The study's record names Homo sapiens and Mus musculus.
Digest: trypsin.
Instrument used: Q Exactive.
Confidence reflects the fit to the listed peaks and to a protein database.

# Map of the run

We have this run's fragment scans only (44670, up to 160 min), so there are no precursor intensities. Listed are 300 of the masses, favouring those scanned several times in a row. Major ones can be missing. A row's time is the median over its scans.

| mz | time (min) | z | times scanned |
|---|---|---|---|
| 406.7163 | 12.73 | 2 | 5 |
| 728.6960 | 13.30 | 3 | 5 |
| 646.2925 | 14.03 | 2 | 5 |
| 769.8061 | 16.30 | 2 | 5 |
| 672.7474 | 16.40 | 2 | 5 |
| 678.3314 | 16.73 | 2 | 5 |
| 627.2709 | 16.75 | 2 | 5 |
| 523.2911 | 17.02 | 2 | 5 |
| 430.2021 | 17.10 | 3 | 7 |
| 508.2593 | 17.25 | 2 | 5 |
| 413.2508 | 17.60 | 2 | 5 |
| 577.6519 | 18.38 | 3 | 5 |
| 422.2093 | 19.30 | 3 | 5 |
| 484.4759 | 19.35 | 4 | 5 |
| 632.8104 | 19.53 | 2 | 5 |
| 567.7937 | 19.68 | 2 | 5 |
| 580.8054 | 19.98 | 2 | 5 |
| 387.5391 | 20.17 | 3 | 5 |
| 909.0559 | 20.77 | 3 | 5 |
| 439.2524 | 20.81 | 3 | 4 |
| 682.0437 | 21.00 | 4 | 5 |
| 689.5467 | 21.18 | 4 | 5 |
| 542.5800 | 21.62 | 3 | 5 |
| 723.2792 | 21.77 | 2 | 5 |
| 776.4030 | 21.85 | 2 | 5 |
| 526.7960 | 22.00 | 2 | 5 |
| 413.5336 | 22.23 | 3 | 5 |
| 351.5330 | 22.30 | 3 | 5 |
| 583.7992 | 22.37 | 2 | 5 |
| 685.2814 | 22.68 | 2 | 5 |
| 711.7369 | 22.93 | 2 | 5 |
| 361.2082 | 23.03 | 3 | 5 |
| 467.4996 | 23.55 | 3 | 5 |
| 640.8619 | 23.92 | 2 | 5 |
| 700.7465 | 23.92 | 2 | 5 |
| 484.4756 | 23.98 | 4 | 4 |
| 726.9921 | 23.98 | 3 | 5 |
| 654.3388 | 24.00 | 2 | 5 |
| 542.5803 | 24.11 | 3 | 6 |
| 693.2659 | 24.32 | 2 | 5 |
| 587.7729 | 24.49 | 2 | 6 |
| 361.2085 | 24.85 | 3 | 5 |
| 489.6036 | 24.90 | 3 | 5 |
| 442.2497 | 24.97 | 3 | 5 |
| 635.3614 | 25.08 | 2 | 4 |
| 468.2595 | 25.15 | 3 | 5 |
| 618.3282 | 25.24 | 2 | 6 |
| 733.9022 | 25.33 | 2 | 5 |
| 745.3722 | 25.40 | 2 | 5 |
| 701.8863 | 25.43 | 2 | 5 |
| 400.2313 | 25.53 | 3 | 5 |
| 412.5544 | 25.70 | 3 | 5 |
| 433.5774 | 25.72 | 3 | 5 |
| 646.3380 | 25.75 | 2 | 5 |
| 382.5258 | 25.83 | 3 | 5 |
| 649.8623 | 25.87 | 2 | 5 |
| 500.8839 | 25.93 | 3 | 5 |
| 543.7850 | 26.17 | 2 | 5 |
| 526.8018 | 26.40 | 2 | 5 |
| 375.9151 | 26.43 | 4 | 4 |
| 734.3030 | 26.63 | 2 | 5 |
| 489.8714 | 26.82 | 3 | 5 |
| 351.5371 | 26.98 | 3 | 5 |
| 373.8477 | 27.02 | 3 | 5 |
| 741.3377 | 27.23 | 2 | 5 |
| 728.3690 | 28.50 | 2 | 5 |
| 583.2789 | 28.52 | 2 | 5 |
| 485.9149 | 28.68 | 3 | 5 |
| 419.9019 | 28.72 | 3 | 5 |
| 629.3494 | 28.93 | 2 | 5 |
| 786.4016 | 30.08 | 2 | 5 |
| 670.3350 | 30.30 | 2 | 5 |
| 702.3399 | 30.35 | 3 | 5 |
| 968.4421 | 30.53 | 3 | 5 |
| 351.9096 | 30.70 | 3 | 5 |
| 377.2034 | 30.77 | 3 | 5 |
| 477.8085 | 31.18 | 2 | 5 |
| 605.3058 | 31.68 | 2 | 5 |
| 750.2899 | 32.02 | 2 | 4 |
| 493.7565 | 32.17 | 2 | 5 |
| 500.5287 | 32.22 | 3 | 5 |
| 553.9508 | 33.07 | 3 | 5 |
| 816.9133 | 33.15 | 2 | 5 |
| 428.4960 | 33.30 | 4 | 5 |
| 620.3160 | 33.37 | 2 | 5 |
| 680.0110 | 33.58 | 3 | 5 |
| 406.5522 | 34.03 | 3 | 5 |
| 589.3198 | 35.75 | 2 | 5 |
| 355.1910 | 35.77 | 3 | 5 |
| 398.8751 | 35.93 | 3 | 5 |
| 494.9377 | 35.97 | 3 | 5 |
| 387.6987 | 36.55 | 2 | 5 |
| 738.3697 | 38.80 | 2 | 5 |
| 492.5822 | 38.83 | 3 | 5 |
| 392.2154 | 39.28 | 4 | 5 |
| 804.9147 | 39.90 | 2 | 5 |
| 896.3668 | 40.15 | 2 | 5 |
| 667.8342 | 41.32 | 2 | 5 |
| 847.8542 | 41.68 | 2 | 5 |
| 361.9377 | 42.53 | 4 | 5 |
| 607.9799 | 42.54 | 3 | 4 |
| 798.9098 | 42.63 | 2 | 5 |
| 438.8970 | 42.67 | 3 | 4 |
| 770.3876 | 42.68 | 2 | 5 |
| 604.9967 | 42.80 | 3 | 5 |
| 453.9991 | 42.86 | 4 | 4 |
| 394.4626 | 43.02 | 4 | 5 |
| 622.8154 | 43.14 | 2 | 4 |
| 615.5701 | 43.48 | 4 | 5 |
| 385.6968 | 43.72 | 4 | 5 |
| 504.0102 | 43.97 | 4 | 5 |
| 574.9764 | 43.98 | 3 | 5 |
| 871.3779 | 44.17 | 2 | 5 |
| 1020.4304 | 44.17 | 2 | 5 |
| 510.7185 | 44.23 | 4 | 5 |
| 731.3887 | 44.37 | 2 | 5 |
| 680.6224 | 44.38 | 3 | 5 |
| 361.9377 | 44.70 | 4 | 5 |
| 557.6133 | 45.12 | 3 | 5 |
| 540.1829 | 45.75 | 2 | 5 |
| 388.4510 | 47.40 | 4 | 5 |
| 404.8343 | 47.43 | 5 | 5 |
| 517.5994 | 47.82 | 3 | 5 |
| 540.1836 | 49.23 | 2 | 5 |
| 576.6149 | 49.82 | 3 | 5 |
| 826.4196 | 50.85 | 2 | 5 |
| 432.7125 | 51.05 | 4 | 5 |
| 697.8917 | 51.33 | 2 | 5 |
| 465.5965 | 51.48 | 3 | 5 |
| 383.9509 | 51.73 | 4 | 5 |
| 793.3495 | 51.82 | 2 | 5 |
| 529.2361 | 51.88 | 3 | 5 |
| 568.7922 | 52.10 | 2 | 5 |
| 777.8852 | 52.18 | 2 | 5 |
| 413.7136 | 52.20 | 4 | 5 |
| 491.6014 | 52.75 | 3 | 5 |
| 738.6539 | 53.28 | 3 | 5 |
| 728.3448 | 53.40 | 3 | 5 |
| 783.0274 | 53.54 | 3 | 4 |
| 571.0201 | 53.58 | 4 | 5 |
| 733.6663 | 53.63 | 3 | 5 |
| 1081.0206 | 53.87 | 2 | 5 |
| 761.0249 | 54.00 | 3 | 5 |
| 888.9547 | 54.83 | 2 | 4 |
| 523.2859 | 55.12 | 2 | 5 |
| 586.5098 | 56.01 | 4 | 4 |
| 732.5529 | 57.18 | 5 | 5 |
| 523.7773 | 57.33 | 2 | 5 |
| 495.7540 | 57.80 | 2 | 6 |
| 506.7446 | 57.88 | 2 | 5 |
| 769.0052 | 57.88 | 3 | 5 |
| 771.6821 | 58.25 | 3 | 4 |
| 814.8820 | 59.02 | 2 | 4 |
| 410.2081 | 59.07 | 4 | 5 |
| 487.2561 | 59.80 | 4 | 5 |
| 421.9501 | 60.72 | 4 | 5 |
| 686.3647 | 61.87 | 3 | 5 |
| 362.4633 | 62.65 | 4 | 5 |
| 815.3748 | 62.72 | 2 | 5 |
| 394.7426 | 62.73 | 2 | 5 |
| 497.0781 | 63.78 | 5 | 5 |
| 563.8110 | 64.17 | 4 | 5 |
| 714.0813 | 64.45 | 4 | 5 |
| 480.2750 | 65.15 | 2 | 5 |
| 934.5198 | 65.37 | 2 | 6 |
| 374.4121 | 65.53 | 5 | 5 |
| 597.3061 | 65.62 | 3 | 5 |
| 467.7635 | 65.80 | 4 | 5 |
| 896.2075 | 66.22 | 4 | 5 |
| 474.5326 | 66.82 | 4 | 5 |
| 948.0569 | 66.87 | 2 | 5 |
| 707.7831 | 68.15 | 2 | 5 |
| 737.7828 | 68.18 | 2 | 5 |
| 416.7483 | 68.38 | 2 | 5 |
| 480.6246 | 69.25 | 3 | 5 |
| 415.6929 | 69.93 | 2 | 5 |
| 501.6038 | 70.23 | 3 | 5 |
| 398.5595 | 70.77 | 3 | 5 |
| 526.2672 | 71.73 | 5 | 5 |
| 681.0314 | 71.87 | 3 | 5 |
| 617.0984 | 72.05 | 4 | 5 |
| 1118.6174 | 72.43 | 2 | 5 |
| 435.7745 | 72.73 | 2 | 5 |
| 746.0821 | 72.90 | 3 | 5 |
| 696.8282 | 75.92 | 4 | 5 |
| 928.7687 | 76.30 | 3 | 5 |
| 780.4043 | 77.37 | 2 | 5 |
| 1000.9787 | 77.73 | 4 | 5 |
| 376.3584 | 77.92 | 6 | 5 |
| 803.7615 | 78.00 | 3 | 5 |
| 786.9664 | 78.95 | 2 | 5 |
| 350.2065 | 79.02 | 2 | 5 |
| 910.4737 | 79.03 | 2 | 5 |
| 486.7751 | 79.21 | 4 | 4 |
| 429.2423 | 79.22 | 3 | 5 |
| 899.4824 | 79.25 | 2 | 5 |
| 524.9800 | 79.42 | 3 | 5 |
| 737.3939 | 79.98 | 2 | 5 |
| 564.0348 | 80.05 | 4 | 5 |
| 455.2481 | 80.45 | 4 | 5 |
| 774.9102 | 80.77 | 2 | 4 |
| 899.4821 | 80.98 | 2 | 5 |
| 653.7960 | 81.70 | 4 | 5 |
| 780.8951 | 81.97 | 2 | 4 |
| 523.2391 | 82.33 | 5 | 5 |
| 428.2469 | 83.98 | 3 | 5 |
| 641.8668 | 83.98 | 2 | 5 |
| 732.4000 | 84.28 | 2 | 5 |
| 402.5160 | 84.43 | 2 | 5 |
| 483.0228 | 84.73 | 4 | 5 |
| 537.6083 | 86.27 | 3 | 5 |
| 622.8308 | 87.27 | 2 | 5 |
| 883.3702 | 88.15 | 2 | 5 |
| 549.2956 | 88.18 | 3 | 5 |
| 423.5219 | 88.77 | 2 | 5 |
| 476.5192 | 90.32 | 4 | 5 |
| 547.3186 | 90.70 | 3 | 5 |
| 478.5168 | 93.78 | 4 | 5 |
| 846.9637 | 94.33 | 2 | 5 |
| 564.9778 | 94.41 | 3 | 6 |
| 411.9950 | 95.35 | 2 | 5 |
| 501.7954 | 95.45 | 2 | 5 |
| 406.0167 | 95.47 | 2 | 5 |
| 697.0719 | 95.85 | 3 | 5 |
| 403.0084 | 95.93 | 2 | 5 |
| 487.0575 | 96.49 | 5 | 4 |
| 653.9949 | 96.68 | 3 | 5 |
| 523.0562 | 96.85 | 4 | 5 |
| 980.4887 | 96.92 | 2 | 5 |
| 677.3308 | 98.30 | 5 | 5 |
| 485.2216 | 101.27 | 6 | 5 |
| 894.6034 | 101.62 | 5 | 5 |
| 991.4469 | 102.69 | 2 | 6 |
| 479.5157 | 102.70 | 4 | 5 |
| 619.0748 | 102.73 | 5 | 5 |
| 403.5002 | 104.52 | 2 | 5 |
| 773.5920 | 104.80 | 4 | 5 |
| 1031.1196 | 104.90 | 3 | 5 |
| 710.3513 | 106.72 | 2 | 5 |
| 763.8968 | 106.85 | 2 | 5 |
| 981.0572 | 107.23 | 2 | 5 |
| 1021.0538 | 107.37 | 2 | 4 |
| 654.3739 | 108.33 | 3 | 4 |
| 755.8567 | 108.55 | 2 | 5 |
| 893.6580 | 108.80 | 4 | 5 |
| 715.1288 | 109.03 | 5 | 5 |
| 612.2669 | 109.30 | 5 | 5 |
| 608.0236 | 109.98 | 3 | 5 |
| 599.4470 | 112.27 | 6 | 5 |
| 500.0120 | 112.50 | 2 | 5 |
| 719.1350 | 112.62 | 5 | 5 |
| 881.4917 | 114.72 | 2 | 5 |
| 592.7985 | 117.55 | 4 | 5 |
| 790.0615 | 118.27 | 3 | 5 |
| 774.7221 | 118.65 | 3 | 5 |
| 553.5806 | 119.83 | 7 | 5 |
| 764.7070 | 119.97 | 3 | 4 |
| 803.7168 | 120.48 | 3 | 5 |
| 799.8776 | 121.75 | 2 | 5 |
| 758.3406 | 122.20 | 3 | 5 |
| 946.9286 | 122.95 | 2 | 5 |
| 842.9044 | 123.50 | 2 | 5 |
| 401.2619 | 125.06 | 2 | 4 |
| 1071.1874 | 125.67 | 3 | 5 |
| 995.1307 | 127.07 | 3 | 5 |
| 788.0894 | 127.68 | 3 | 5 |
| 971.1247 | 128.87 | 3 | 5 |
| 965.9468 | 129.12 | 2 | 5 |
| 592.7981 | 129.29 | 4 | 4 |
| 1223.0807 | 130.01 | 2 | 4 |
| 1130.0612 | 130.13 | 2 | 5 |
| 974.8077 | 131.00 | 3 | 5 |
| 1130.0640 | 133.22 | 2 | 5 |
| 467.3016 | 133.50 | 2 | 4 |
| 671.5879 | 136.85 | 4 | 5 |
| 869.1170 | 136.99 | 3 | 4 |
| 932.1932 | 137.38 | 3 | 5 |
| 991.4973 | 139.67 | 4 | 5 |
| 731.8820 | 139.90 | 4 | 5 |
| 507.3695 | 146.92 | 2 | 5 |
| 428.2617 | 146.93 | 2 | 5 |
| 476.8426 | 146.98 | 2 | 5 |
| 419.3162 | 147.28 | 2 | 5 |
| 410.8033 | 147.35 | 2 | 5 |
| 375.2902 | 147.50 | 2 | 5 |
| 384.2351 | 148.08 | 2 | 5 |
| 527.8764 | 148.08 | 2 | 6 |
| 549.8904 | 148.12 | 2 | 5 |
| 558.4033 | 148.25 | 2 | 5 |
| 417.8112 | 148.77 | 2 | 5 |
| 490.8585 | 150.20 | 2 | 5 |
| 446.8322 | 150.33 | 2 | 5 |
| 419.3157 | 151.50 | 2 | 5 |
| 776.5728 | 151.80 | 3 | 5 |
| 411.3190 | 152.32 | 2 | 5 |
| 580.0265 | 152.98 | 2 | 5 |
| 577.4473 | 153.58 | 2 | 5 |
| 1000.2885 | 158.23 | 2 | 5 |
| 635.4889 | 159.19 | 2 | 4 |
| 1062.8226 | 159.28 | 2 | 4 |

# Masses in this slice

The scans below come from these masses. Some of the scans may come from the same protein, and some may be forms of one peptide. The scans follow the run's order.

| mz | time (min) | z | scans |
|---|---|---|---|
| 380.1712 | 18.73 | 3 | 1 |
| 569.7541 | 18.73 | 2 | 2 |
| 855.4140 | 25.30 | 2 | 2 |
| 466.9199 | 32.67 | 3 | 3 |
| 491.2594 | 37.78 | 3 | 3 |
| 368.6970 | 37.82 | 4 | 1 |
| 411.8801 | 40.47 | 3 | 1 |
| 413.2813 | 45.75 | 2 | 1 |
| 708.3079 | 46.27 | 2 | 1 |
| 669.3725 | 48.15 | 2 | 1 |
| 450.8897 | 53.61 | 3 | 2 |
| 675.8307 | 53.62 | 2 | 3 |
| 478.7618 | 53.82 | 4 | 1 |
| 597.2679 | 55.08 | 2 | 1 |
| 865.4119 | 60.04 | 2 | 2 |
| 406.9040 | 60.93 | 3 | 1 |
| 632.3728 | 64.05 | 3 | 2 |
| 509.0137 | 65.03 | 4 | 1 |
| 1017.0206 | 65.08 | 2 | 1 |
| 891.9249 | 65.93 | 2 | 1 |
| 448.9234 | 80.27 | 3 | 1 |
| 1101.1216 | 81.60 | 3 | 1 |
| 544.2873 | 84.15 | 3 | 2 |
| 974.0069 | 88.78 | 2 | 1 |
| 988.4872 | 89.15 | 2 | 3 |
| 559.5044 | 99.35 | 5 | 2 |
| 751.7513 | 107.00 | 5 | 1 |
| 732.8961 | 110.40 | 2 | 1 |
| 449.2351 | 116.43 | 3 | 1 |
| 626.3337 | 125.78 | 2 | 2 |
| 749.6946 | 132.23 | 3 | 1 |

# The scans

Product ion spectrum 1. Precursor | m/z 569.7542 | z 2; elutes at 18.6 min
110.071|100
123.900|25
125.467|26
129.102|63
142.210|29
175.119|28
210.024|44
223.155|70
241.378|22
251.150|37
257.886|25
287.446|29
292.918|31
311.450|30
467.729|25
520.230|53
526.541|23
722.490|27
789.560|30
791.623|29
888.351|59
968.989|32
Peak labels: H immonium at 110.07, y1 at 175.12, a2 at 223.16, b2 at 251.15, y4 at 520.23, y7 at 888.35
Match: HLC[Carbamidomethyl]AHGQC[Carbamidomethyl]R
Reliability: highly likely, 90%
Source protein: Latent-transforming growth factor beta-binding protein 1 (LTBP1, Q14766)

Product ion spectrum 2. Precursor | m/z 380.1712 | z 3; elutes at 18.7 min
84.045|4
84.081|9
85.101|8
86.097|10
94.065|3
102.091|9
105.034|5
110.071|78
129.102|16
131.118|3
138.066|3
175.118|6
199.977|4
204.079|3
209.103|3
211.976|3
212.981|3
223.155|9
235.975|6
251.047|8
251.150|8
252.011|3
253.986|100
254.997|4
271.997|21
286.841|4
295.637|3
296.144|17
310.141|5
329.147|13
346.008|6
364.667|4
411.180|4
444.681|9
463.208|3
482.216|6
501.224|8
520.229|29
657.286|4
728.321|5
The same neutral mass as scan 1, in a different charge state and at about the same time. The peaks in common include that scan's b2, y1 and y4.
Peak labels: Q-NH3 immonium at 84.05, L/I immonium at 86.10, H immonium at 110.07, y1 at 175.12, int. AH at 209.10, a2 at 223.16, b2 at 251.15, b5²⁺ at 310.14, y5²⁺ at 329.15, y6²⁺ at 364.67, b3 at 411.18, y7²⁺ at 444.68, y3 at 463.21, b4 at 482.22, y8²⁺ at 501.22, y4 at 520.23, y5 at 657.29, y6 at 728.32
Match: HLC[Carbamidomethyl]AHGQC[Carbamidomethyl]R
Reliability: almost certain, 99%
Source protein: Latent-transforming growth factor beta-binding protein 1 (LTBP1, Q14766)

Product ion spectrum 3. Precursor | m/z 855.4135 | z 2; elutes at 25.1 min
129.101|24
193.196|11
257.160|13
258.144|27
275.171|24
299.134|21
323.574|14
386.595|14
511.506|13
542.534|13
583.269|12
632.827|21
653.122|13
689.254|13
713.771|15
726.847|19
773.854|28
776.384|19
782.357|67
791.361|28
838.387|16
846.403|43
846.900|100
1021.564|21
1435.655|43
Peak labels: y1-H2O at 129.10, y2-H2O at 257.16, y2-NH3 at 258.14, y2 at 275.17, b4-H2O at 299.13, y10²⁺ at 632.83, b14-NH3²⁺ at 773.85, y13²⁺ at 776.38, b14²⁺ at 782.36, precursor-H2O²⁺ at 846.40, precursor-NH3²⁺ at 846.90, y8 at 1021.56, b13 at 1435.66
Match: GTSAEQDNRFSNKQK
Reliability: highly likely, 85%
Source protein: Serine/arginine repetitive matrix protein 1 (SRRM1, Q8IYB3)

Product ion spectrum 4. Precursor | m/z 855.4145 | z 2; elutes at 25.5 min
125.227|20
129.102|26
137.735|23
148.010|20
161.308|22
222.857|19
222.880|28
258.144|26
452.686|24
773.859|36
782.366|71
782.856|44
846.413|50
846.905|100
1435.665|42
Peak labels: y1-H2O at 129.10, y2-NH3 at 258.14, b12-NH3²⁺ at 773.86, b12²⁺ at 782.37, y12-NH3²⁺ at 782.86, y6 at 846.41, precursor-NH3²⁺ at 846.91, b11 at 1435.67
Match: KQYLSEN[Deamidated]EQWQQK
Reliability: less likely, 25%
Source protein: Centromere protein F (CENPF, P49454), if the peptide is right

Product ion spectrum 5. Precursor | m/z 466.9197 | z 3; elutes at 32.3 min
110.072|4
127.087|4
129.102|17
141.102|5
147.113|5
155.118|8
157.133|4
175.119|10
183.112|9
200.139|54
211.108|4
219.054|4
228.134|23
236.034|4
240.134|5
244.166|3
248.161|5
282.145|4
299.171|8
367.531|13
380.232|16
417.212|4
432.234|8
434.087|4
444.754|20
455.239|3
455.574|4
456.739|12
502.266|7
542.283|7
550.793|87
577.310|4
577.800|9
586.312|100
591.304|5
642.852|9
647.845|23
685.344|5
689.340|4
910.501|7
Peak labels: y1 at 175.12, a2 at 200.14, b2-NH3 at 211.11, b2 at 228.13, b3-NH3 at 282.15, b3 at 299.17, y9³⁺ at 367.53, y6²⁺ at 380.23, y7²⁺ at 444.75, y8²⁺ at 502.27, y9-NH3²⁺ at 542.28, y9²⁺ at 550.79, y10-H2O²⁺ at 577.31, y10-NH3²⁺ at 577.80, y10²⁺ at 586.31, y11²⁺ at 642.85
Match: NLAPDEKRSNVR
Reliability: almost certain, 99%
Source protein: Luc7-like protein 3 (LUC7L3, O95232)

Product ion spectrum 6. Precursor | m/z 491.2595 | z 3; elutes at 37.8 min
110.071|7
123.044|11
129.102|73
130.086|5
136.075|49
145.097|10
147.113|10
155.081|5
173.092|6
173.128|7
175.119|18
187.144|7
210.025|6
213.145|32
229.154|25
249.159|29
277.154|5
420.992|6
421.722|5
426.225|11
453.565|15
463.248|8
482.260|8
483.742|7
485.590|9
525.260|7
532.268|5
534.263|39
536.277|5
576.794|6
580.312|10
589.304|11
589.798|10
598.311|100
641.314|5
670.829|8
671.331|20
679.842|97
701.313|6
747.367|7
Peak labels: Y immonium at 136.08, y1 at 175.12, a2 at 249.16, b2 at 277.15, y6²⁺ at 426.23, y10³⁺ at 453.57, y7²⁺ at 483.74, y8-H2O²⁺ at 525.26, y8²⁺ at 534.26, y4 at 580.31, y9-H2O²⁺ at 589.30, y9-NH3²⁺ at 589.80, y9²⁺ at 598.31, y10-H2O²⁺ at 670.83, y10-NH3²⁺ at 671.33, y10²⁺ at 679.84
Match: IYKTDRDKYNR
Reliability: almost certain, 99%
Source protein: Ubiquitin-conjugating enzyme E2 D3 (UBE2D3, P61077) (or a close relative)

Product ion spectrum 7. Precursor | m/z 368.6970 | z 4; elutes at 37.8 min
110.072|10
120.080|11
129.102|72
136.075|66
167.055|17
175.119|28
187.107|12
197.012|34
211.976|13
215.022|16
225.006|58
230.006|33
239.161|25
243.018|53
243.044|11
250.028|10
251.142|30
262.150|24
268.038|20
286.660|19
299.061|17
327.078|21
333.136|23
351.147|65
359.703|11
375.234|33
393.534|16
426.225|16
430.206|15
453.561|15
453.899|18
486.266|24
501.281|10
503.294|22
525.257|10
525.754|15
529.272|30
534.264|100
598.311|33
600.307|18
Same neutral mass as scan 6, in a different charge state and at about the same time. Shared peaks include that scan's y1, y6²⁺, y8²⁺, y9²⁺ and y10³⁺.
Peak labels: Y immonium at 136.08, y1 at 175.12, y6²⁺ at 426.23, y10³⁺ at 453.56, y10³⁺ M+1 at 453.90, y8-H2O²⁺ at 525.26, y8-NH3²⁺ at 525.75, y8²⁺ at 534.26, y9²⁺ at 598.31
Match: IYKTDRDKYNR
Reliability: almost certain, 99%
Source protein: Ubiquitin-conjugating enzyme E2 D3 (UBE2D3, P61077) (or a close relative)

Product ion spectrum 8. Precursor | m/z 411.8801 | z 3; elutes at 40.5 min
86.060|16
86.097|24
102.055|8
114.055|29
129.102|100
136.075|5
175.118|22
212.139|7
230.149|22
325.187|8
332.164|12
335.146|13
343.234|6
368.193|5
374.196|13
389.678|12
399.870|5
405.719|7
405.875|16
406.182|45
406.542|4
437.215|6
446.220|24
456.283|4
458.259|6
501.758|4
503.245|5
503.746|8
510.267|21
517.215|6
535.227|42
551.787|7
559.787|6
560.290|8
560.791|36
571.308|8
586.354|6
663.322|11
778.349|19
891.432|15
Peak labels: a1 at 86.06, L/I immonium at 86.10, E immonium at 102.06, b1 at 114.06, y1 at 175.12, int. TK-H2O at 212.14, int. TK at 230.15, b3-H2O at 325.19, y5²⁺ at 332.16, y2 at 335.15, int. TKI at 343.23, y9³⁺ at 374.20, y6²⁺ at 389.68, b7-H2O²⁺ at 405.72, precursor-H2O³⁺ at 405.88, y3 at 406.18, y7-H2O²⁺ at 437.22, y7²⁺ at 446.22, b4 at 456.28, int. TKID at 458.26, y8-NH3²⁺ at 501.76, y8²⁺ at 510.27, y4-H2O at 517.22, y4 at 535.23, y9-H2O²⁺ at 551.79, y9²⁺ at 560.79, b5 at 571.31, y5 at 663.32, y6 at 778.35, y7 at 891.43
Match: [Acetyl]-ATKIDKEAC[Carbamidomethyl]R
Reliability: almost certain, 99%
Source protein: Coactosin-like protein (COTL1, Q14019)

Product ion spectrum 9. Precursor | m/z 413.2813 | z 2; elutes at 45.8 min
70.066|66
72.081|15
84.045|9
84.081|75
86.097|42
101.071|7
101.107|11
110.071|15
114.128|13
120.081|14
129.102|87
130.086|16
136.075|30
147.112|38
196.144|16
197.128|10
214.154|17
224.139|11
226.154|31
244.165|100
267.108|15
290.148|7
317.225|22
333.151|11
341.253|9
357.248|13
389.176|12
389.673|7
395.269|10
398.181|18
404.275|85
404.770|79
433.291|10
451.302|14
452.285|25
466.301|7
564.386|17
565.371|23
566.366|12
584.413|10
Peak labels: P immonium at 70.07, V immonium at 72.08, Q-NH3 immonium at 84.05, K-NH3 immonium at 84.08, L/I immonium at 86.10, a1 at 101.07, K immonium at 101.11, y1-H2O at 129.10, y1-NH3 at 130.09, y1 at 147.11, a2 at 214.15, b2-H2O at 224.14, b4-H2O²⁺ at 226.15, y2 at 244.17, int. IKV at 341.25, y3 at 357.25, precursor-H2O²⁺ at 404.28, precursor-NH3²⁺ at 404.77, b4-H2O at 451.30, b4-NH3 at 452.29, b5-H2O at 564.39, b5-NH3 at 565.37, y5 at 584.41
Match: QIKVIPK
Reliability: almost certain, 99%
Source protein: Polyadenylate-binding protein 2 (PABPN1, Q86U42) (or a close relative)

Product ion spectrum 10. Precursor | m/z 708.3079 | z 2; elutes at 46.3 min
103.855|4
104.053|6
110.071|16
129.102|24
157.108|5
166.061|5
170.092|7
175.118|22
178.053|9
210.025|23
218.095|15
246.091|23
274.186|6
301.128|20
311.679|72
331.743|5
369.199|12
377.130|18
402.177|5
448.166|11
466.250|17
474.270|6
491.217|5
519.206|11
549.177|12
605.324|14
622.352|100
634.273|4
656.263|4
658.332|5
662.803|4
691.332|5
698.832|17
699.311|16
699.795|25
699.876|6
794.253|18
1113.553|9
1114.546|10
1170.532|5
Peak labels: M immonium at 104.05, H immonium at 110.07, y1-H2O at 157.11, y1 at 175.12, a2 at 218.10, b2 at 246.09, y3 at 369.20, b3 at 377.13, b4 at 448.17, b5 at 519.21, y5-NH3 at 605.32, y5 at 622.35, precursor-NH3²⁺ at 699.80, b7 at 794.25, y10 at 1170.53
Match: NMMAAC[Carbamidomethyl]DPRHGR
Reliability: almost certain, 99%
Source protein: Tubulin beta-4B chain (TUBB4B, P68371) (or a close relative)

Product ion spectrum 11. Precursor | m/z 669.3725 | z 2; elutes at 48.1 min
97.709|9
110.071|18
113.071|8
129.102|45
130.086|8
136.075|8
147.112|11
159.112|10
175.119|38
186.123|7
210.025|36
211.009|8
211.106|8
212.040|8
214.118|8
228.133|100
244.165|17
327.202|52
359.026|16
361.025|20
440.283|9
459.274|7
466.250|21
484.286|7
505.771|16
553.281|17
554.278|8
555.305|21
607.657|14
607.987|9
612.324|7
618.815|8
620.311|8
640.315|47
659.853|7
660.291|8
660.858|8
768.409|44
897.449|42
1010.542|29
Peak labels: H immonium at 110.07, y1 at 175.12, int. NV-CO at 186.12, b2-NH3 at 211.11, int. NV at 214.12, b2 at 228.13, b3 at 327.20, b4 at 440.28, y4 at 466.25, y9²⁺ at 505.77, y5 at 553.28, y10²⁺ at 555.31, y11²⁺ at 612.32, y6 at 640.32, y7 at 768.41, y8 at 897.45, y9 at 1010.54
Match: LNVLEKSSPGHR via the M+1 peak
Reliability: almost certain, 99%
Source protein: Elongation factor 1-delta (EEF1D, P29692)

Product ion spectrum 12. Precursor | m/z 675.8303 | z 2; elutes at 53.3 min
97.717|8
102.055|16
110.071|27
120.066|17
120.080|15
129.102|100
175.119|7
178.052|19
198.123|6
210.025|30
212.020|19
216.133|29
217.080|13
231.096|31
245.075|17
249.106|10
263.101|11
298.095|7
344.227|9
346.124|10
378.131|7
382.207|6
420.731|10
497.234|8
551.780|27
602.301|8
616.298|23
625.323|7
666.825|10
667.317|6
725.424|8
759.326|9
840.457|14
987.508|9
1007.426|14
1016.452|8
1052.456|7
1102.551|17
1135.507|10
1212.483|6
Peak labels: y1-H2O at 102.06, y1 at 120.07, F immonium at 120.08, b2-H2O at 198.12, b2 at 216.13, int. DE-CO at 217.08, y2-H2O at 231.10, int. DE at 245.08, y2 at 249.11, int. DF at 263.10, b3 at 344.23, y3-H2O at 346.12, int. DFD at 378.13, int. PAGGV at 382.21, b9²⁺ at 420.73, int. PAGGVD at 497.23, b11²⁺ at 551.78, b12²⁺ at 616.30, precursor-H2O²⁺ at 666.83, precursor-NH3²⁺ at 667.32, b8 at 725.42, b9 at 840.46, b10 at 987.51, y10 at 1007.43, b11 at 1102.55, y11 at 1135.51
Match: SKKPAGGVDFDET
Reliability: almost certain, 99%
Source protein: Protein PAXX (PAXX, Q9BUH6)

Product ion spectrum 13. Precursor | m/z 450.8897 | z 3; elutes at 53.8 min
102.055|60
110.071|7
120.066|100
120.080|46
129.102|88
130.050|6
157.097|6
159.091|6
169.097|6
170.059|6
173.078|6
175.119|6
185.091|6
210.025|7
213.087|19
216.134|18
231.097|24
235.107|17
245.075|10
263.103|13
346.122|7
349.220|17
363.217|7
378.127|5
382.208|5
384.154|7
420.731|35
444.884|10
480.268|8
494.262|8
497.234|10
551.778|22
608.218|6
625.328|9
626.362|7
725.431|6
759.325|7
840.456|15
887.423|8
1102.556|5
Same neutral mass as scan 12, in a different charge state. The peaks in common include that scan's b2, b8, b9, b9²⁺, b11, b11²⁺ and y1.
Peak labels: y1-H2O at 102.06, y1 at 120.07, F immonium at 120.08, int. GV-CO at 129.10, int. GV at 157.10, int. PA at 169.10, b2 at 216.13, y2-H2O at 231.10, int. DF-CO at 235.11, int. DE at 245.08, int. DF at 263.10, y3-H2O at 346.12, b8²⁺ at 363.22, int. DFD at 378.13, int. PAGGV at 382.21, b9²⁺ at 420.73, precursor-H2O³⁺ at 444.88, b10²⁺ at 494.26, int. PAGGVD at 497.23, b11²⁺ at 551.78, y5-H2O at 608.22, b7 at 626.36, b8 at 725.43, b9 at 840.46, b11 at 1102.56
Match: SKKPAGGVDFDET
Reliability: almost certain, 99%
Source protein: Protein PAXX (PAXX, Q9BUH6)

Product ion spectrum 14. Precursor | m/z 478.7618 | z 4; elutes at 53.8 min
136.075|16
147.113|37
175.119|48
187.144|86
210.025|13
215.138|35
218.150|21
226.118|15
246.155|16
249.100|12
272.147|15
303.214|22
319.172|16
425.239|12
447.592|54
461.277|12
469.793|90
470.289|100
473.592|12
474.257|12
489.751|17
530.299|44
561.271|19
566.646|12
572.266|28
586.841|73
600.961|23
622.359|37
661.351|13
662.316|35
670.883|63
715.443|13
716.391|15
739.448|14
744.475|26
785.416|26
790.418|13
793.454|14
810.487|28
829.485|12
Peak labels: y1 at 175.12, y4-NH3²⁺ at 272.15, y2 at 303.21, y15⁴⁺ at 425.24, y11³⁺ at 447.59, precursor-H2O⁴⁺ at 474.26, y8²⁺ at 530.30, y15³⁺ at 566.65, b6 at 572.27, y9²⁺ at 586.84, y10²⁺ at 622.36, y11²⁺ at 670.88, y14²⁺ at 785.42
Match: VDKGGDPALIRETQEKR
Reliability: almost certain, 99%
Source protein: Serine--tRNA ligase, cytoplasmic (SARS1, P49591)

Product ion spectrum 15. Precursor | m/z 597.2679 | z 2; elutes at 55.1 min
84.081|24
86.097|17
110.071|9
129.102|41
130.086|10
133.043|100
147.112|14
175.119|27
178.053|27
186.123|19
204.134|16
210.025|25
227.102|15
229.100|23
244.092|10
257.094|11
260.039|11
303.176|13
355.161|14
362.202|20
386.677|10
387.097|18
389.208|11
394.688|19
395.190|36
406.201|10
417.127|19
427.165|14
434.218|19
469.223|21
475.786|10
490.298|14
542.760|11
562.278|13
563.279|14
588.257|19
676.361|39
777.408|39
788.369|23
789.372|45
Peak labels: K-NH3 immonium at 84.08, L/I immonium at 86.10, y1-H2O at 129.10, y1-NH3 at 130.09, C(cam) immonium at 133.04, y1 at 147.11, y2-H2O at 186.12, y2 at 204.13, a2 at 229.10, b2 at 257.09, y4 at 362.20, y8²⁺ at 389.21, b3 at 417.13, y9²⁺ at 469.22, y5 at 490.30, precursor-H2O²⁺ at 588.26, y7 at 676.36, y8 at 777.41
Match: C[Pyro-carbamidomethyl]LC[Carbamidomethyl]TGEKGTGK
Reliability: more likely than not, 75%
Source protein: Peptidyl-prolyl cis-trans isomerase G (PPIG, Q13427), if the peptide is right

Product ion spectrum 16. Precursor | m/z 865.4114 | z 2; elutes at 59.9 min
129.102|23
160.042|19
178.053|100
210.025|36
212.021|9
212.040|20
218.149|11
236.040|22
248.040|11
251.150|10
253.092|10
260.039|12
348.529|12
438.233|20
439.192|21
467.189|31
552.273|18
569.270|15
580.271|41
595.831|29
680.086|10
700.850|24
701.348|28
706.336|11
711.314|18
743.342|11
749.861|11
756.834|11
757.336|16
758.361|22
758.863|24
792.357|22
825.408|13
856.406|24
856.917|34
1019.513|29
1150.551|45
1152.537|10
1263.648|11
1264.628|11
Peak labels: y1-H2O at 129.10, y2 at 218.15, int. HL at 251.15, int. DH at 253.09, y4 at 438.23, a4 at 439.19, b4 at 467.19, a5 at 552.27, y5 at 569.27, b5 at 580.27, y12²⁺ at 700.85, y12²⁺ M+1 at 701.35, y6 at 706.34, b6 at 711.31, y13-NH3²⁺ at 749.86, b13²⁺ at 756.83, b13²⁺ M+1 at 757.34, y13²⁺ at 758.36, y13²⁺ M+1 at 758.86, b14²⁺ at 792.36, precursor-H2O²⁺ at 856.41, y9 at 1019.51, y10 at 1150.55, y11 at 1263.65
Match: VDDHLMGKQHMGYAK
Reliability: almost certain, 99%
Source protein: Luc7-like protein 3 (LUC7L3, O95232)

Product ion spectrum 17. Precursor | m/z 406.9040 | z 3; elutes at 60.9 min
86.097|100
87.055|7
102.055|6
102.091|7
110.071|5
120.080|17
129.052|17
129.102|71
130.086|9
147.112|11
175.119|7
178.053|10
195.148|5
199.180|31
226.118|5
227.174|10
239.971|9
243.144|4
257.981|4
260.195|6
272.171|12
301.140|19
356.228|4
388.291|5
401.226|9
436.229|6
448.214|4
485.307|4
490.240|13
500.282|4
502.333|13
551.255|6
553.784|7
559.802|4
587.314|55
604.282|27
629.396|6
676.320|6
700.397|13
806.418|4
Peak labels: L/I immonium at 86.10, N immonium at 87.06, F immonium at 120.08, y1-H2O at 129.10, y1-NH3 at 130.09, y1 at 147.11, y2 at 260.20, int. LNK at 356.23, y3 at 388.29, precursor-NH3³⁺ at 401.23, y4-NH3 at 485.31, b4 at 490.24, y4 at 502.33, b5 at 604.28
Match: FRADNLNKLK
Reliability: almost certain, 99%
Source protein: Serine--tRNA ligase, cytoplasmic (SARS1, P49591)

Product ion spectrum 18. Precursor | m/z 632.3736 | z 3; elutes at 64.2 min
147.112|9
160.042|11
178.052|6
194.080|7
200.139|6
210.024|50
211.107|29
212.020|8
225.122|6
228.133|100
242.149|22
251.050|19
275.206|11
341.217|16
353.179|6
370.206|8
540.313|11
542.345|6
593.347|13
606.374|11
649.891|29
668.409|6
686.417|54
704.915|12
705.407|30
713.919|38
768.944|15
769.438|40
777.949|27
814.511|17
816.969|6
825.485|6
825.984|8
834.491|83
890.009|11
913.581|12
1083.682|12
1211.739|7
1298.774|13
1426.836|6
Peak labels: none
Match: unidentified

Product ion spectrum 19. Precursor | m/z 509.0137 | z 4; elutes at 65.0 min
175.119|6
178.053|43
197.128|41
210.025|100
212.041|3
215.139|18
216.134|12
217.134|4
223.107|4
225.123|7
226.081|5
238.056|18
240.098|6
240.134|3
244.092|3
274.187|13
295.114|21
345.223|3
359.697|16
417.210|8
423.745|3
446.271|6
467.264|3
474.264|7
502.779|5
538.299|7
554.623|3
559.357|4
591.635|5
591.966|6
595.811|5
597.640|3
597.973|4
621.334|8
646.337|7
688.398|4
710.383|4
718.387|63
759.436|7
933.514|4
Peak labels: y1 at 175.12, a2 at 215.14, b2-H2O at 225.12, y2 at 274.19, y6²⁺ at 359.70, y7²⁺ at 423.75, y8²⁺ at 467.26, y4 at 474.26, y9²⁺ at 502.78, y10²⁺ at 538.30, y15³⁺ at 554.62, y11²⁺ at 595.81, y16³⁺ at 597.64, y16³⁺ M+1 at 597.97, y5 at 621.33, y12²⁺ at 646.34, y13²⁺ at 710.38, y6 at 718.39, y8 at 933.51
Match: EIENQKTDAASKPFAEVR
Reliability: almost certain, 99%
Source protein: Peptidyl-prolyl cis-trans isomerase G (PPIG, Q13427)

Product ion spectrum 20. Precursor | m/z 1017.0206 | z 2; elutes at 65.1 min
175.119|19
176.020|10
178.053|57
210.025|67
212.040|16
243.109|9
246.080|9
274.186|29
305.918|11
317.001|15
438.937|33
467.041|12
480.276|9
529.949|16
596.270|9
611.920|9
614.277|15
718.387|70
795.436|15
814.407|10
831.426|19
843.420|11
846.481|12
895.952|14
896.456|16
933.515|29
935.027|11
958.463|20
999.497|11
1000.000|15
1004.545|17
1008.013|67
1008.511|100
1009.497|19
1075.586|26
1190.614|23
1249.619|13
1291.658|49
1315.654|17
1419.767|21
The same neutral mass as scan 19, at another charge and at about the same time. Shared peaks include that scan's y1, y2, y6 and y8.
Peak labels: y1 at 175.12, int. NQ at 243.11, y2 at 274.19, b5-H2O at 596.27, b5 at 614.28, y6 at 718.39, y15²⁺ at 831.43, b7 at 843.42, y7 at 846.48, y16²⁺ at 895.95, y16²⁺ M+1 at 896.46, y8 at 933.52, y9 at 1004.55, precursor-H2O²⁺ at 1008.01, precursor-NH3²⁺ at 1008.51, y10 at 1075.59, y11 at 1190.61, y12 at 1291.66, b12 at 1315.65, y13 at 1419.77
Match: EIENQKTDAASKPFAEVR
Reliability: almost certain, 99%
Source protein: Peptidyl-prolyl cis-trans isomerase G (PPIG, Q13427)

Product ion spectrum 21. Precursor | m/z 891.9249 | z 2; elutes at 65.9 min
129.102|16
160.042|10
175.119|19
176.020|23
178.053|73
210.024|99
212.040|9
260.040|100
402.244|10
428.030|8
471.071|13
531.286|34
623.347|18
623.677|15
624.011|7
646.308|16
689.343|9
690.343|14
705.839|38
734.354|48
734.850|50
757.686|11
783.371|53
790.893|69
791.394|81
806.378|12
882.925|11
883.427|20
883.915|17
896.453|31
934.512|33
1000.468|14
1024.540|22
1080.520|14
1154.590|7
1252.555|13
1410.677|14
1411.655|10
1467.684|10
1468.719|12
Peak labels: y1 at 175.12, y3 at 402.24, y4 at 531.29, y5 at 646.31, y11²⁺ at 705.84, y12²⁺ at 734.35, y12²⁺ M+1 at 734.85, y6 at 783.37, y13²⁺ at 790.89, y13²⁺ M+1 at 791.39, precursor-H2O²⁺ at 882.93, precursor-H2O²⁺ M+1 at 883.43, y7 at 896.45, b9 at 1000.47, y8 at 1024.54, b11 at 1252.56, y11 at 1410.68, y12 at 1467.68
Match: SDLGPC[Carbamidomethyl]EKIHDENLR
Reliability: almost certain, 99%
Source protein: Luc7-like protein 3 (LUC7L3, O95232)

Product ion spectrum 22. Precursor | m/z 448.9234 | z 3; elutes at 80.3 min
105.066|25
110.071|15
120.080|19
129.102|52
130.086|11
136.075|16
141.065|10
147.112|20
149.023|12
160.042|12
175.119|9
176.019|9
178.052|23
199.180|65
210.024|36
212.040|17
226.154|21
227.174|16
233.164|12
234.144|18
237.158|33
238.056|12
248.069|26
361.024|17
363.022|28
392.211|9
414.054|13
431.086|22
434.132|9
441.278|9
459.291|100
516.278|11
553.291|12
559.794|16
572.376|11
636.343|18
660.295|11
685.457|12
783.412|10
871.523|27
Peak labels: y1-H2O at 129.10, y1-NH3 at 130.09, y1 at 147.11, a2 at 199.18, b2 at 227.17, y2 at 234.14, int. SC[Carbamidomethyl]GE at 434.13, y4-H2O at 441.28, y4 at 459.29, y9²⁺ at 516.28, y10²⁺ at 559.79, y5 at 572.38, b6 at 660.30, y6 at 685.46, y8 at 871.52
Match: ILSC[Carbamidomethyl]GELIPKSK
Reliability: almost certain, 99%
Source protein: Peptidyl-prolyl cis-trans isomerase G (PPIG, Q13427)

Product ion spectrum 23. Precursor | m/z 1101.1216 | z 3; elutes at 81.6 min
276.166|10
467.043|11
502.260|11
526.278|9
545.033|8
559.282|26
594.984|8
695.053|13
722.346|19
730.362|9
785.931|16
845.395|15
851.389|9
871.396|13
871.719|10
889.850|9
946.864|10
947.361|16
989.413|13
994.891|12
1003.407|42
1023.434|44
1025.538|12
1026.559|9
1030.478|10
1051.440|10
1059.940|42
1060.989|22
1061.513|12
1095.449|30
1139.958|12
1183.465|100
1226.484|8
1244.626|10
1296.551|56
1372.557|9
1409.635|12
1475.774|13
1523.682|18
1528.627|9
Peak labels: y2 at 276.17, y4 at 502.26, y5 at 559.28, y6 at 722.35, b7 at 845.40, y7 at 851.39, b16²⁺ at 889.85, b17²⁺ at 946.86, b17²⁺ M+1 at 947.36, b18-NH3²⁺ at 994.89, b18²⁺ at 1003.41, y9 at 1023.43, b19-NH3²⁺ at 1051.44, b19²⁺ at 1059.94, precursor-NH3³⁺ at 1095.45, b20²⁺ at 1139.96, y10 at 1183.47, y11 at 1296.55, y12 at 1409.64, y13 at 1523.68
Match: KKDKDDDGGEDDDANC[Carbamidomethyl]NLIC[Carbamidomethyl]GDEYGPETR
Reliability: highly likely, 90%
Source protein: ATP-dependent RNA helicase A (DHX9, Q08211)

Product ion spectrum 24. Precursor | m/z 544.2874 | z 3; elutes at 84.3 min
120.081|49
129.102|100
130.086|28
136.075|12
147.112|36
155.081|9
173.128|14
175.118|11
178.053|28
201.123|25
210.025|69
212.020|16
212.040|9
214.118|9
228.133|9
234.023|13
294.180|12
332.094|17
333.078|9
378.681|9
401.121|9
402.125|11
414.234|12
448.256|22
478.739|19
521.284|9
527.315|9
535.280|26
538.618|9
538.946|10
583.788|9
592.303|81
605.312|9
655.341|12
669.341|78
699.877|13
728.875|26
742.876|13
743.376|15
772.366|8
Peak labels: F immonium at 120.08, y1-H2O at 129.10, y1-NH3 at 130.09, y1 at 147.11, int. PG at 155.08, int. SL-CO at 173.13, int. SL at 201.12, int. IN at 228.13, y2 at 294.18, b6²⁺ at 378.68, y4 at 448.26, b8²⁺ at 478.74, b9²⁺ at 535.28, precursor-NH3³⁺ at 538.62, b10-NH3²⁺ at 583.79, b10²⁺ at 592.30, b12²⁺ at 669.34, y13-H2O²⁺ at 728.88, b13²⁺ at 742.88, b13²⁺ M+1 at 743.38
Match: RRC[Carbamidomethyl]PGESLINPGFK
Reliability: highly likely, 90%
Source protein: Protein PAXX (PAXX, Q9BUH6)

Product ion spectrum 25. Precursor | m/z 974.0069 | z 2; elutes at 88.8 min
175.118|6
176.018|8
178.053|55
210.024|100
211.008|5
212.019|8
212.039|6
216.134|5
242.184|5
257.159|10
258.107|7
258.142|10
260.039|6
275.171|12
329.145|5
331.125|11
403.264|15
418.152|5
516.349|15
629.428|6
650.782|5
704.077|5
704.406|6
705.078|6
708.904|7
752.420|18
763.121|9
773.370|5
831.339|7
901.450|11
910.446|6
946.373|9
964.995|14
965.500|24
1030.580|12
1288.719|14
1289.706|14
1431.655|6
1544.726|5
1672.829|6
Peak labels: y2-H2O at 257.16, b3 at 258.11, y2-NH3 at 258.14, y2 at 275.17, b4 at 329.15, int. SGAD at 331.13, y3 at 403.26, y4 at 516.35, y5 at 629.43, b14-H2O²⁺ at 650.78, y13²⁺ at 708.90, y14²⁺ at 752.42, b9 at 831.34, b10 at 946.37, precursor-H2O²⁺ at 965.00, precursor-H2O²⁺ M+1 at 965.50, y12 at 1288.72, b15 at 1431.66, b16 at 1544.73, b17 at 1672.83
Match: [Acetyl]-ASGADSKGDDLSTAILKQK
Reliability: almost certain, 99%
Source protein: Transitional endoplasmic reticulum ATPase (VCP, P55072)

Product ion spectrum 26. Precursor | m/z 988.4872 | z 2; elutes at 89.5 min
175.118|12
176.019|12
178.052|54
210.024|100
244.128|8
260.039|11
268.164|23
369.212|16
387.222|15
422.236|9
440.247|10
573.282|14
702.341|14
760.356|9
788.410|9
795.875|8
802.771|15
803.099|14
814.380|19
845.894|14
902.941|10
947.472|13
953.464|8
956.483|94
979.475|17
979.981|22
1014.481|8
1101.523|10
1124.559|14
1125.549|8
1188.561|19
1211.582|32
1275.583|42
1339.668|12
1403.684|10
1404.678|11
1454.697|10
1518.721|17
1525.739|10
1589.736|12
Peak labels: y1 at 175.12, int. DK at 244.13, b3-H2O at 268.16, b4-H2O at 369.21, b4 at 387.22, b5-H2O at 440.25, b6 at 573.28, y12²⁺ at 702.34, b8 at 788.41, y6 at 814.38, y15²⁺ at 845.89, precursor-CH4SO²⁺ at 956.48, precursor-H2O²⁺ at 979.48, precursor-NH3²⁺ at 979.98, y8 at 1014.48, y9 at 1101.52, y10 at 1188.56, y11-CH4SO at 1211.58, y11 at 1275.58, y12 at 1403.68, y12 M+1 at 1404.68, b14-H2O at 1454.70, y13 at 1518.72, y14-CH4SO at 1525.74, y14 at 1589.74
Match: ATLTADKSSSTVYM[Oxidation]ELSR
Reliability: almost certain, 99%
Source protein: IgM heavy chain variable region (K7TRR2, Mus musculus)

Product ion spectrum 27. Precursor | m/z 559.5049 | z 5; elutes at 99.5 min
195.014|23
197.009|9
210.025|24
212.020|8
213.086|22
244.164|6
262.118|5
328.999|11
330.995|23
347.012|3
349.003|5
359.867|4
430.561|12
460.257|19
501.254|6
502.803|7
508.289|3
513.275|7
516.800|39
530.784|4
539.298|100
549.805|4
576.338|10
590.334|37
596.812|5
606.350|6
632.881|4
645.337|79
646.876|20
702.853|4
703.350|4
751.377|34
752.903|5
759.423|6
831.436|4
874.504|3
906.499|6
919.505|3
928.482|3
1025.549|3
Peak labels: int. PD at 213.09, y11³⁺ at 359.87, y13³⁺ at 430.56, b9²⁺ at 460.26, y15³⁺ at 501.25, b10-NH3²⁺ at 508.29, b10²⁺ at 516.80, y11-NH3²⁺ at 530.78, y11²⁺ at 539.30, b11²⁺ at 590.33, y12²⁺ at 596.81, y13²⁺ at 645.34, b12²⁺ at 646.88, y14²⁺ at 702.85, y14²⁺ M+1 at 703.35, y15²⁺ at 751.38, b9 at 919.51
Match: KSPRPAGPQLFLPDPDPQRGGPGPGVR
Reliability: highly likely, 90%
Source protein: Protein PAXX (PAXX, Q9BUH6)

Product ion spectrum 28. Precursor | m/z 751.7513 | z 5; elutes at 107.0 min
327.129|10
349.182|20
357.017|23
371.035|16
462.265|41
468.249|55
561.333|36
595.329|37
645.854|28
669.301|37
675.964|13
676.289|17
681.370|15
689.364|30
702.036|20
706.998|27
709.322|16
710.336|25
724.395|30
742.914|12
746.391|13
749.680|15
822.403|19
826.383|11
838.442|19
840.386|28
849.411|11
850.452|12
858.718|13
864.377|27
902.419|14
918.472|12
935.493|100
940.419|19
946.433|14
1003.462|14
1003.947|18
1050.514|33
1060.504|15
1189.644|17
Peak labels: int. NPD at 327.13, y3 at 349.18, y4 at 462.27, y8²⁺ at 468.25, y5 at 561.33, b7-NH3 at 710.34, y6 at 724.40, b23³⁺ at 826.38, y7 at 838.44, b15²⁺ at 840.39, b25³⁺ at 902.42, y8-NH3 at 918.47, y8 at 935.49, b17²⁺ at 946.43, b18²⁺ at 1003.95, y9 at 1050.51, b19²⁺ at 1060.50
Match: HGGYKPSDEHKTDLNPDN[Deamidated]LQGGDDLDPNYVLSSR
Reliability: about even, 60%
Runners-up: HGGYKPSDEHKTDLNPDNLQGGDDLDPNYVLSSR via the M+1 peak, less likely, 15%; HGGYKPSDEHKTDLNPDNLQ[Deamidated]GGDDLDPNYVLSSR, less likely, 5%
Source protein: Creatine kinase B-type (CKB, P12277), if the peptide is right

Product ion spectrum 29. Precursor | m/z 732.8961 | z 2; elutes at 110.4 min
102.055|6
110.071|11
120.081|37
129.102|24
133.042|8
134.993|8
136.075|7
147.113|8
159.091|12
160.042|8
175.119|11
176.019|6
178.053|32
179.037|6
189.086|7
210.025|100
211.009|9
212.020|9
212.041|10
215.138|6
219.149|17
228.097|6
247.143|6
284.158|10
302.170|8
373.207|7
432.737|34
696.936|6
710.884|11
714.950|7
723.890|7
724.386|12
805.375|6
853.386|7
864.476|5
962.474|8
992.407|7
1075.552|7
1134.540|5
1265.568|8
Peak labels: E immonium at 102.06, F immonium at 120.08, y1 at 175.12, b2 at 189.09, b3-H2O at 284.16, b3 at 302.17, b4 at 373.21, y7²⁺ at 432.74, precursor-H2O²⁺ at 723.89, precursor-H2O²⁺ M+1 at 724.39, y8-NH3 at 962.47, y9-NH3 at 1075.55
Match: TSLALDESLFRGR
Reliability: highly likely, 90%
Source protein: Polyadenylate-binding protein 2 (PABPN1, Q86U42) (or a close relative)

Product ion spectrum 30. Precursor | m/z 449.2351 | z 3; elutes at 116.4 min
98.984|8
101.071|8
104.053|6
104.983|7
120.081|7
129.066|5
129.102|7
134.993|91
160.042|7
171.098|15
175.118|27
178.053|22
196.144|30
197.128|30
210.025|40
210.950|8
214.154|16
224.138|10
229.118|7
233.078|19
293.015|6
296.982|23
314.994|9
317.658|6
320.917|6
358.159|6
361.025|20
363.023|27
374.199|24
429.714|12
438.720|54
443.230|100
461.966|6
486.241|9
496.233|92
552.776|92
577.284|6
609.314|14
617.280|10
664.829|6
Peak labels: a1 at 101.07, M immonium at 104.05, y1 at 175.12, a2 at 214.15, b2-H2O at 224.14, int. LD at 229.12, y5²⁺ at 317.66, int. LDE at 358.16, y6²⁺ at 374.20, y7-H2O²⁺ at 429.71, y7²⁺ at 438.72, precursor-H2O³⁺ at 443.23, y4-NH3 at 486.24, y8²⁺ at 496.23, y9²⁺ at 552.78, b10-H2O²⁺ at 577.28, y10²⁺ at 609.31, y5-NH3 at 617.28
Match: QLLDELMGRDR
Reliability: almost certain, 99%
Source protein: Luc7-like protein 3 (LUC7L3, O95232)

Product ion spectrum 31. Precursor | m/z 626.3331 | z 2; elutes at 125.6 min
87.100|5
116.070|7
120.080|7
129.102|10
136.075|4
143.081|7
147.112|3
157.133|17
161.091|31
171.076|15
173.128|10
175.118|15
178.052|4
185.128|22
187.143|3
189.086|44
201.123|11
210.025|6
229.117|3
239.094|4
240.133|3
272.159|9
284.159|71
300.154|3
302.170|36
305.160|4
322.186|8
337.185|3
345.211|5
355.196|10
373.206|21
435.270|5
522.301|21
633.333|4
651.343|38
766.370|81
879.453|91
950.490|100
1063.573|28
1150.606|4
Against scan 29, this peptide measures about 213.13 Da lighter. Shared peaks include scan 29's b2, b3, b4 and y1.
Peak labels: F immonium at 120.08, int. LA-CO at 157.13, a2 at 161.09, b2-H2O at 171.08, int. SL-CO at 173.13, y1 at 175.12, int. LA at 185.13, b2 at 189.09, int. SL at 201.12, int. LD at 229.12, int. SLA at 272.16, b3-H2O at 284.16, int. ALD at 300.15, b3 at 302.17, y2-NH3 at 305.16, y2 at 322.19, a4 at 345.21, b4-H2O at 355.20, b4 at 373.21, y3 at 435.27, y4 at 522.30, y5-H2O at 633.33, y5 at 651.34, y6 at 766.37, y7 at 879.45, y8 at 950.49, y9 at 1063.57, y10 at 1150.61
Match: TSLALDESLFR
Reliability: almost certain, 99%
Source protein: Polyadenylate-binding protein 2 (PABPN1, Q86U42) (or a close relative)

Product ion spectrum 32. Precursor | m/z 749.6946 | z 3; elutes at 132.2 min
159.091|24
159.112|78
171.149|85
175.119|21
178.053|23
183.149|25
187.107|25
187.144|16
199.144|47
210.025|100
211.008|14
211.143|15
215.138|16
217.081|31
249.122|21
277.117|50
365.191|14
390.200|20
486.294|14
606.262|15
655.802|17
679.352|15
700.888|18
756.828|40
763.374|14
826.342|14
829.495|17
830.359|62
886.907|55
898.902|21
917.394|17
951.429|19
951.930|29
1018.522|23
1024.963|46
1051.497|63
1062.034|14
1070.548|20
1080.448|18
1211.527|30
Peak labels: a2 at 171.15, y1 at 175.12, b2 at 199.14, int. FE-CO at 249.12, int. FE at 277.12, int. FEL at 390.20, y9²⁺ at 606.26, y10²⁺ at 655.80, y12²⁺ at 756.83, y6 at 826.34, y13²⁺ at 830.36, y14²⁺ at 886.91, y15²⁺ at 951.43, y15²⁺ M+1 at 951.93, b9-H2O at 1018.52, y16²⁺ at 1024.96, y8 at 1051.50, y9 at 1211.53
Match: VVFELFSDVC[Carbamidomethyl]PKTC[Carbamidomethyl]ENFR
Reliability: almost certain, 99%
Source protein: Peptidyl-prolyl cis-trans isomerase G (PPIG, Q13427)

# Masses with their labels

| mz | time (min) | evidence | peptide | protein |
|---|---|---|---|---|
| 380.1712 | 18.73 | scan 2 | HLC[Carbamidomethyl]AHGQC[Carbamidomethyl]R | LTBP1 |
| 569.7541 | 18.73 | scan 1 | HLC[Carbamidomethyl]AHGQC[Carbamidomethyl]R | LTBP1 |
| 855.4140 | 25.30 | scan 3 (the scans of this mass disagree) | GTSAEQDNRFSNKQK | SRRM1 |
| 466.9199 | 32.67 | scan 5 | NLAPDEKRSNVR | LUC7L3 |
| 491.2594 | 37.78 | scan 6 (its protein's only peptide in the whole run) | IYKTDRDKYNR | UBE2D3 (or a close relative) (rests on one peptide) |
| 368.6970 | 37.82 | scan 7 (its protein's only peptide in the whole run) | IYKTDRDKYNR | UBE2D3 (or a close relative) (rests on one peptide) |
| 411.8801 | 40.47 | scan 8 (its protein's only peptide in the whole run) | [Acetyl]-ATKIDKEAC[Carbamidomethyl]R | COTL1 (rests on one peptide) |
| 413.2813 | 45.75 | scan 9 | QIKVIPK | PABPN1 (or a close relative) |
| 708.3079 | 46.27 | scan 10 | NMMAAC[Carbamidomethyl]DPRHGR | TUBB4B (or a close relative) |
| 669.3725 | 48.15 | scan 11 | LNVLEKSSPGHR via the M+1 peak | EEF1D |
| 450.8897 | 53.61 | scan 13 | SKKPAGGVDFDET | PAXX |
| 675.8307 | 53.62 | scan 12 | SKKPAGGVDFDET | PAXX |
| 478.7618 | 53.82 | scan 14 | VDKGGDPALIRETQEKR | SARS1 |
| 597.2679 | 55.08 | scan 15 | C[Pyro-carbamidomethyl]LC[Carbamidomethyl]TGEKGTGK (uncertain) | PPIG, if the peptide is right |
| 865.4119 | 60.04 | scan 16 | VDDHLMGKQHMGYAK | LUC7L3 |
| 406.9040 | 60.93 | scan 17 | FRADNLNKLK | SARS1 |
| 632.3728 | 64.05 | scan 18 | unassigned | - |
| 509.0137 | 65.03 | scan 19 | EIENQKTDAASKPFAEVR | PPIG |
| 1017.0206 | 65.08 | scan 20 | EIENQKTDAASKPFAEVR | PPIG |
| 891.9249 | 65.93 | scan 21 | SDLGPC[Carbamidomethyl]EKIHDENLR | LUC7L3 |
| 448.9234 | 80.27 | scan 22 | ILSC[Carbamidomethyl]GELIPKSK | PPIG |
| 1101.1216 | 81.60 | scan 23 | KKDKDDDGGEDDDANC[Carbamidomethyl]NLIC[Carbamidomethyl]GDEYGPETR | DHX9 |
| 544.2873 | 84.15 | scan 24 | RRC[Carbamidomethyl]PGESLINPGFK | PAXX |
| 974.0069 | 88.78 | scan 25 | [Acetyl]-ASGADSKGDDLSTAILKQK | VCP |
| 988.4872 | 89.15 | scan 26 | ATLTADKSSSTVYM[Oxidation]ELSR | IgM heavy chain variable region (K7TRR2) |
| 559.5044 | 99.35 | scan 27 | KSPRPAGPQLFLPDPDPQRGGPGPGVR | PAXX |
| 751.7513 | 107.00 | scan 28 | HGGYKPSDEHKTDLNPDN[Deamidated]LQGGDDLDPNYVLSSR (uncertain) | CKB, if the peptide is right |
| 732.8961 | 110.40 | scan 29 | TSLALDESLFRGR | PABPN1 (or a close relative) |
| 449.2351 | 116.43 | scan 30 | QLLDELMGRDR | LUC7L3 |
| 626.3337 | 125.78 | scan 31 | TSLALDESLFR | PABPN1 (or a close relative) |
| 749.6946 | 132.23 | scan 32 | VVFELFSDVC[Carbamidomethyl]PKTC[Carbamidomethyl]ENFR | PPIG |

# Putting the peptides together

- Scans 5, 16, 21 and 30: 4 peptides of Luc7-like protein 3 (LUC7L3, O95232). These scans cover residues 6-28, 53-67 and 208-222 of its 432 residues.
- Scans 9, 29 and 31: 3 peptides of Polyadenylate-binding protein 2 (PABPN1, Q86U42). These scans cover residues 228-247 of its 306 residues. Each could also come from a close relative.
- Scans 12, 13, 24 and 27: 3 peptides of Protein PAXX (PAXX, Q9BUH6). These scans cover residues 151-204 of its 204 residues.
- Scans 14 and 17: 2 peptides of Serine--tRNA ligase, cytoplasmic (SARS1, P49591). These scans cover residues 10-26 and 48-57 of its 514 residues.
- Scans 19, 20, 22 and 32: 3 peptides of Peptidyl-prolyl cis-trans isomerase G (PPIG, Q13427). These scans cover residues 24-41 and 153-182 of its 754 residues. Scan 15 may belong here too.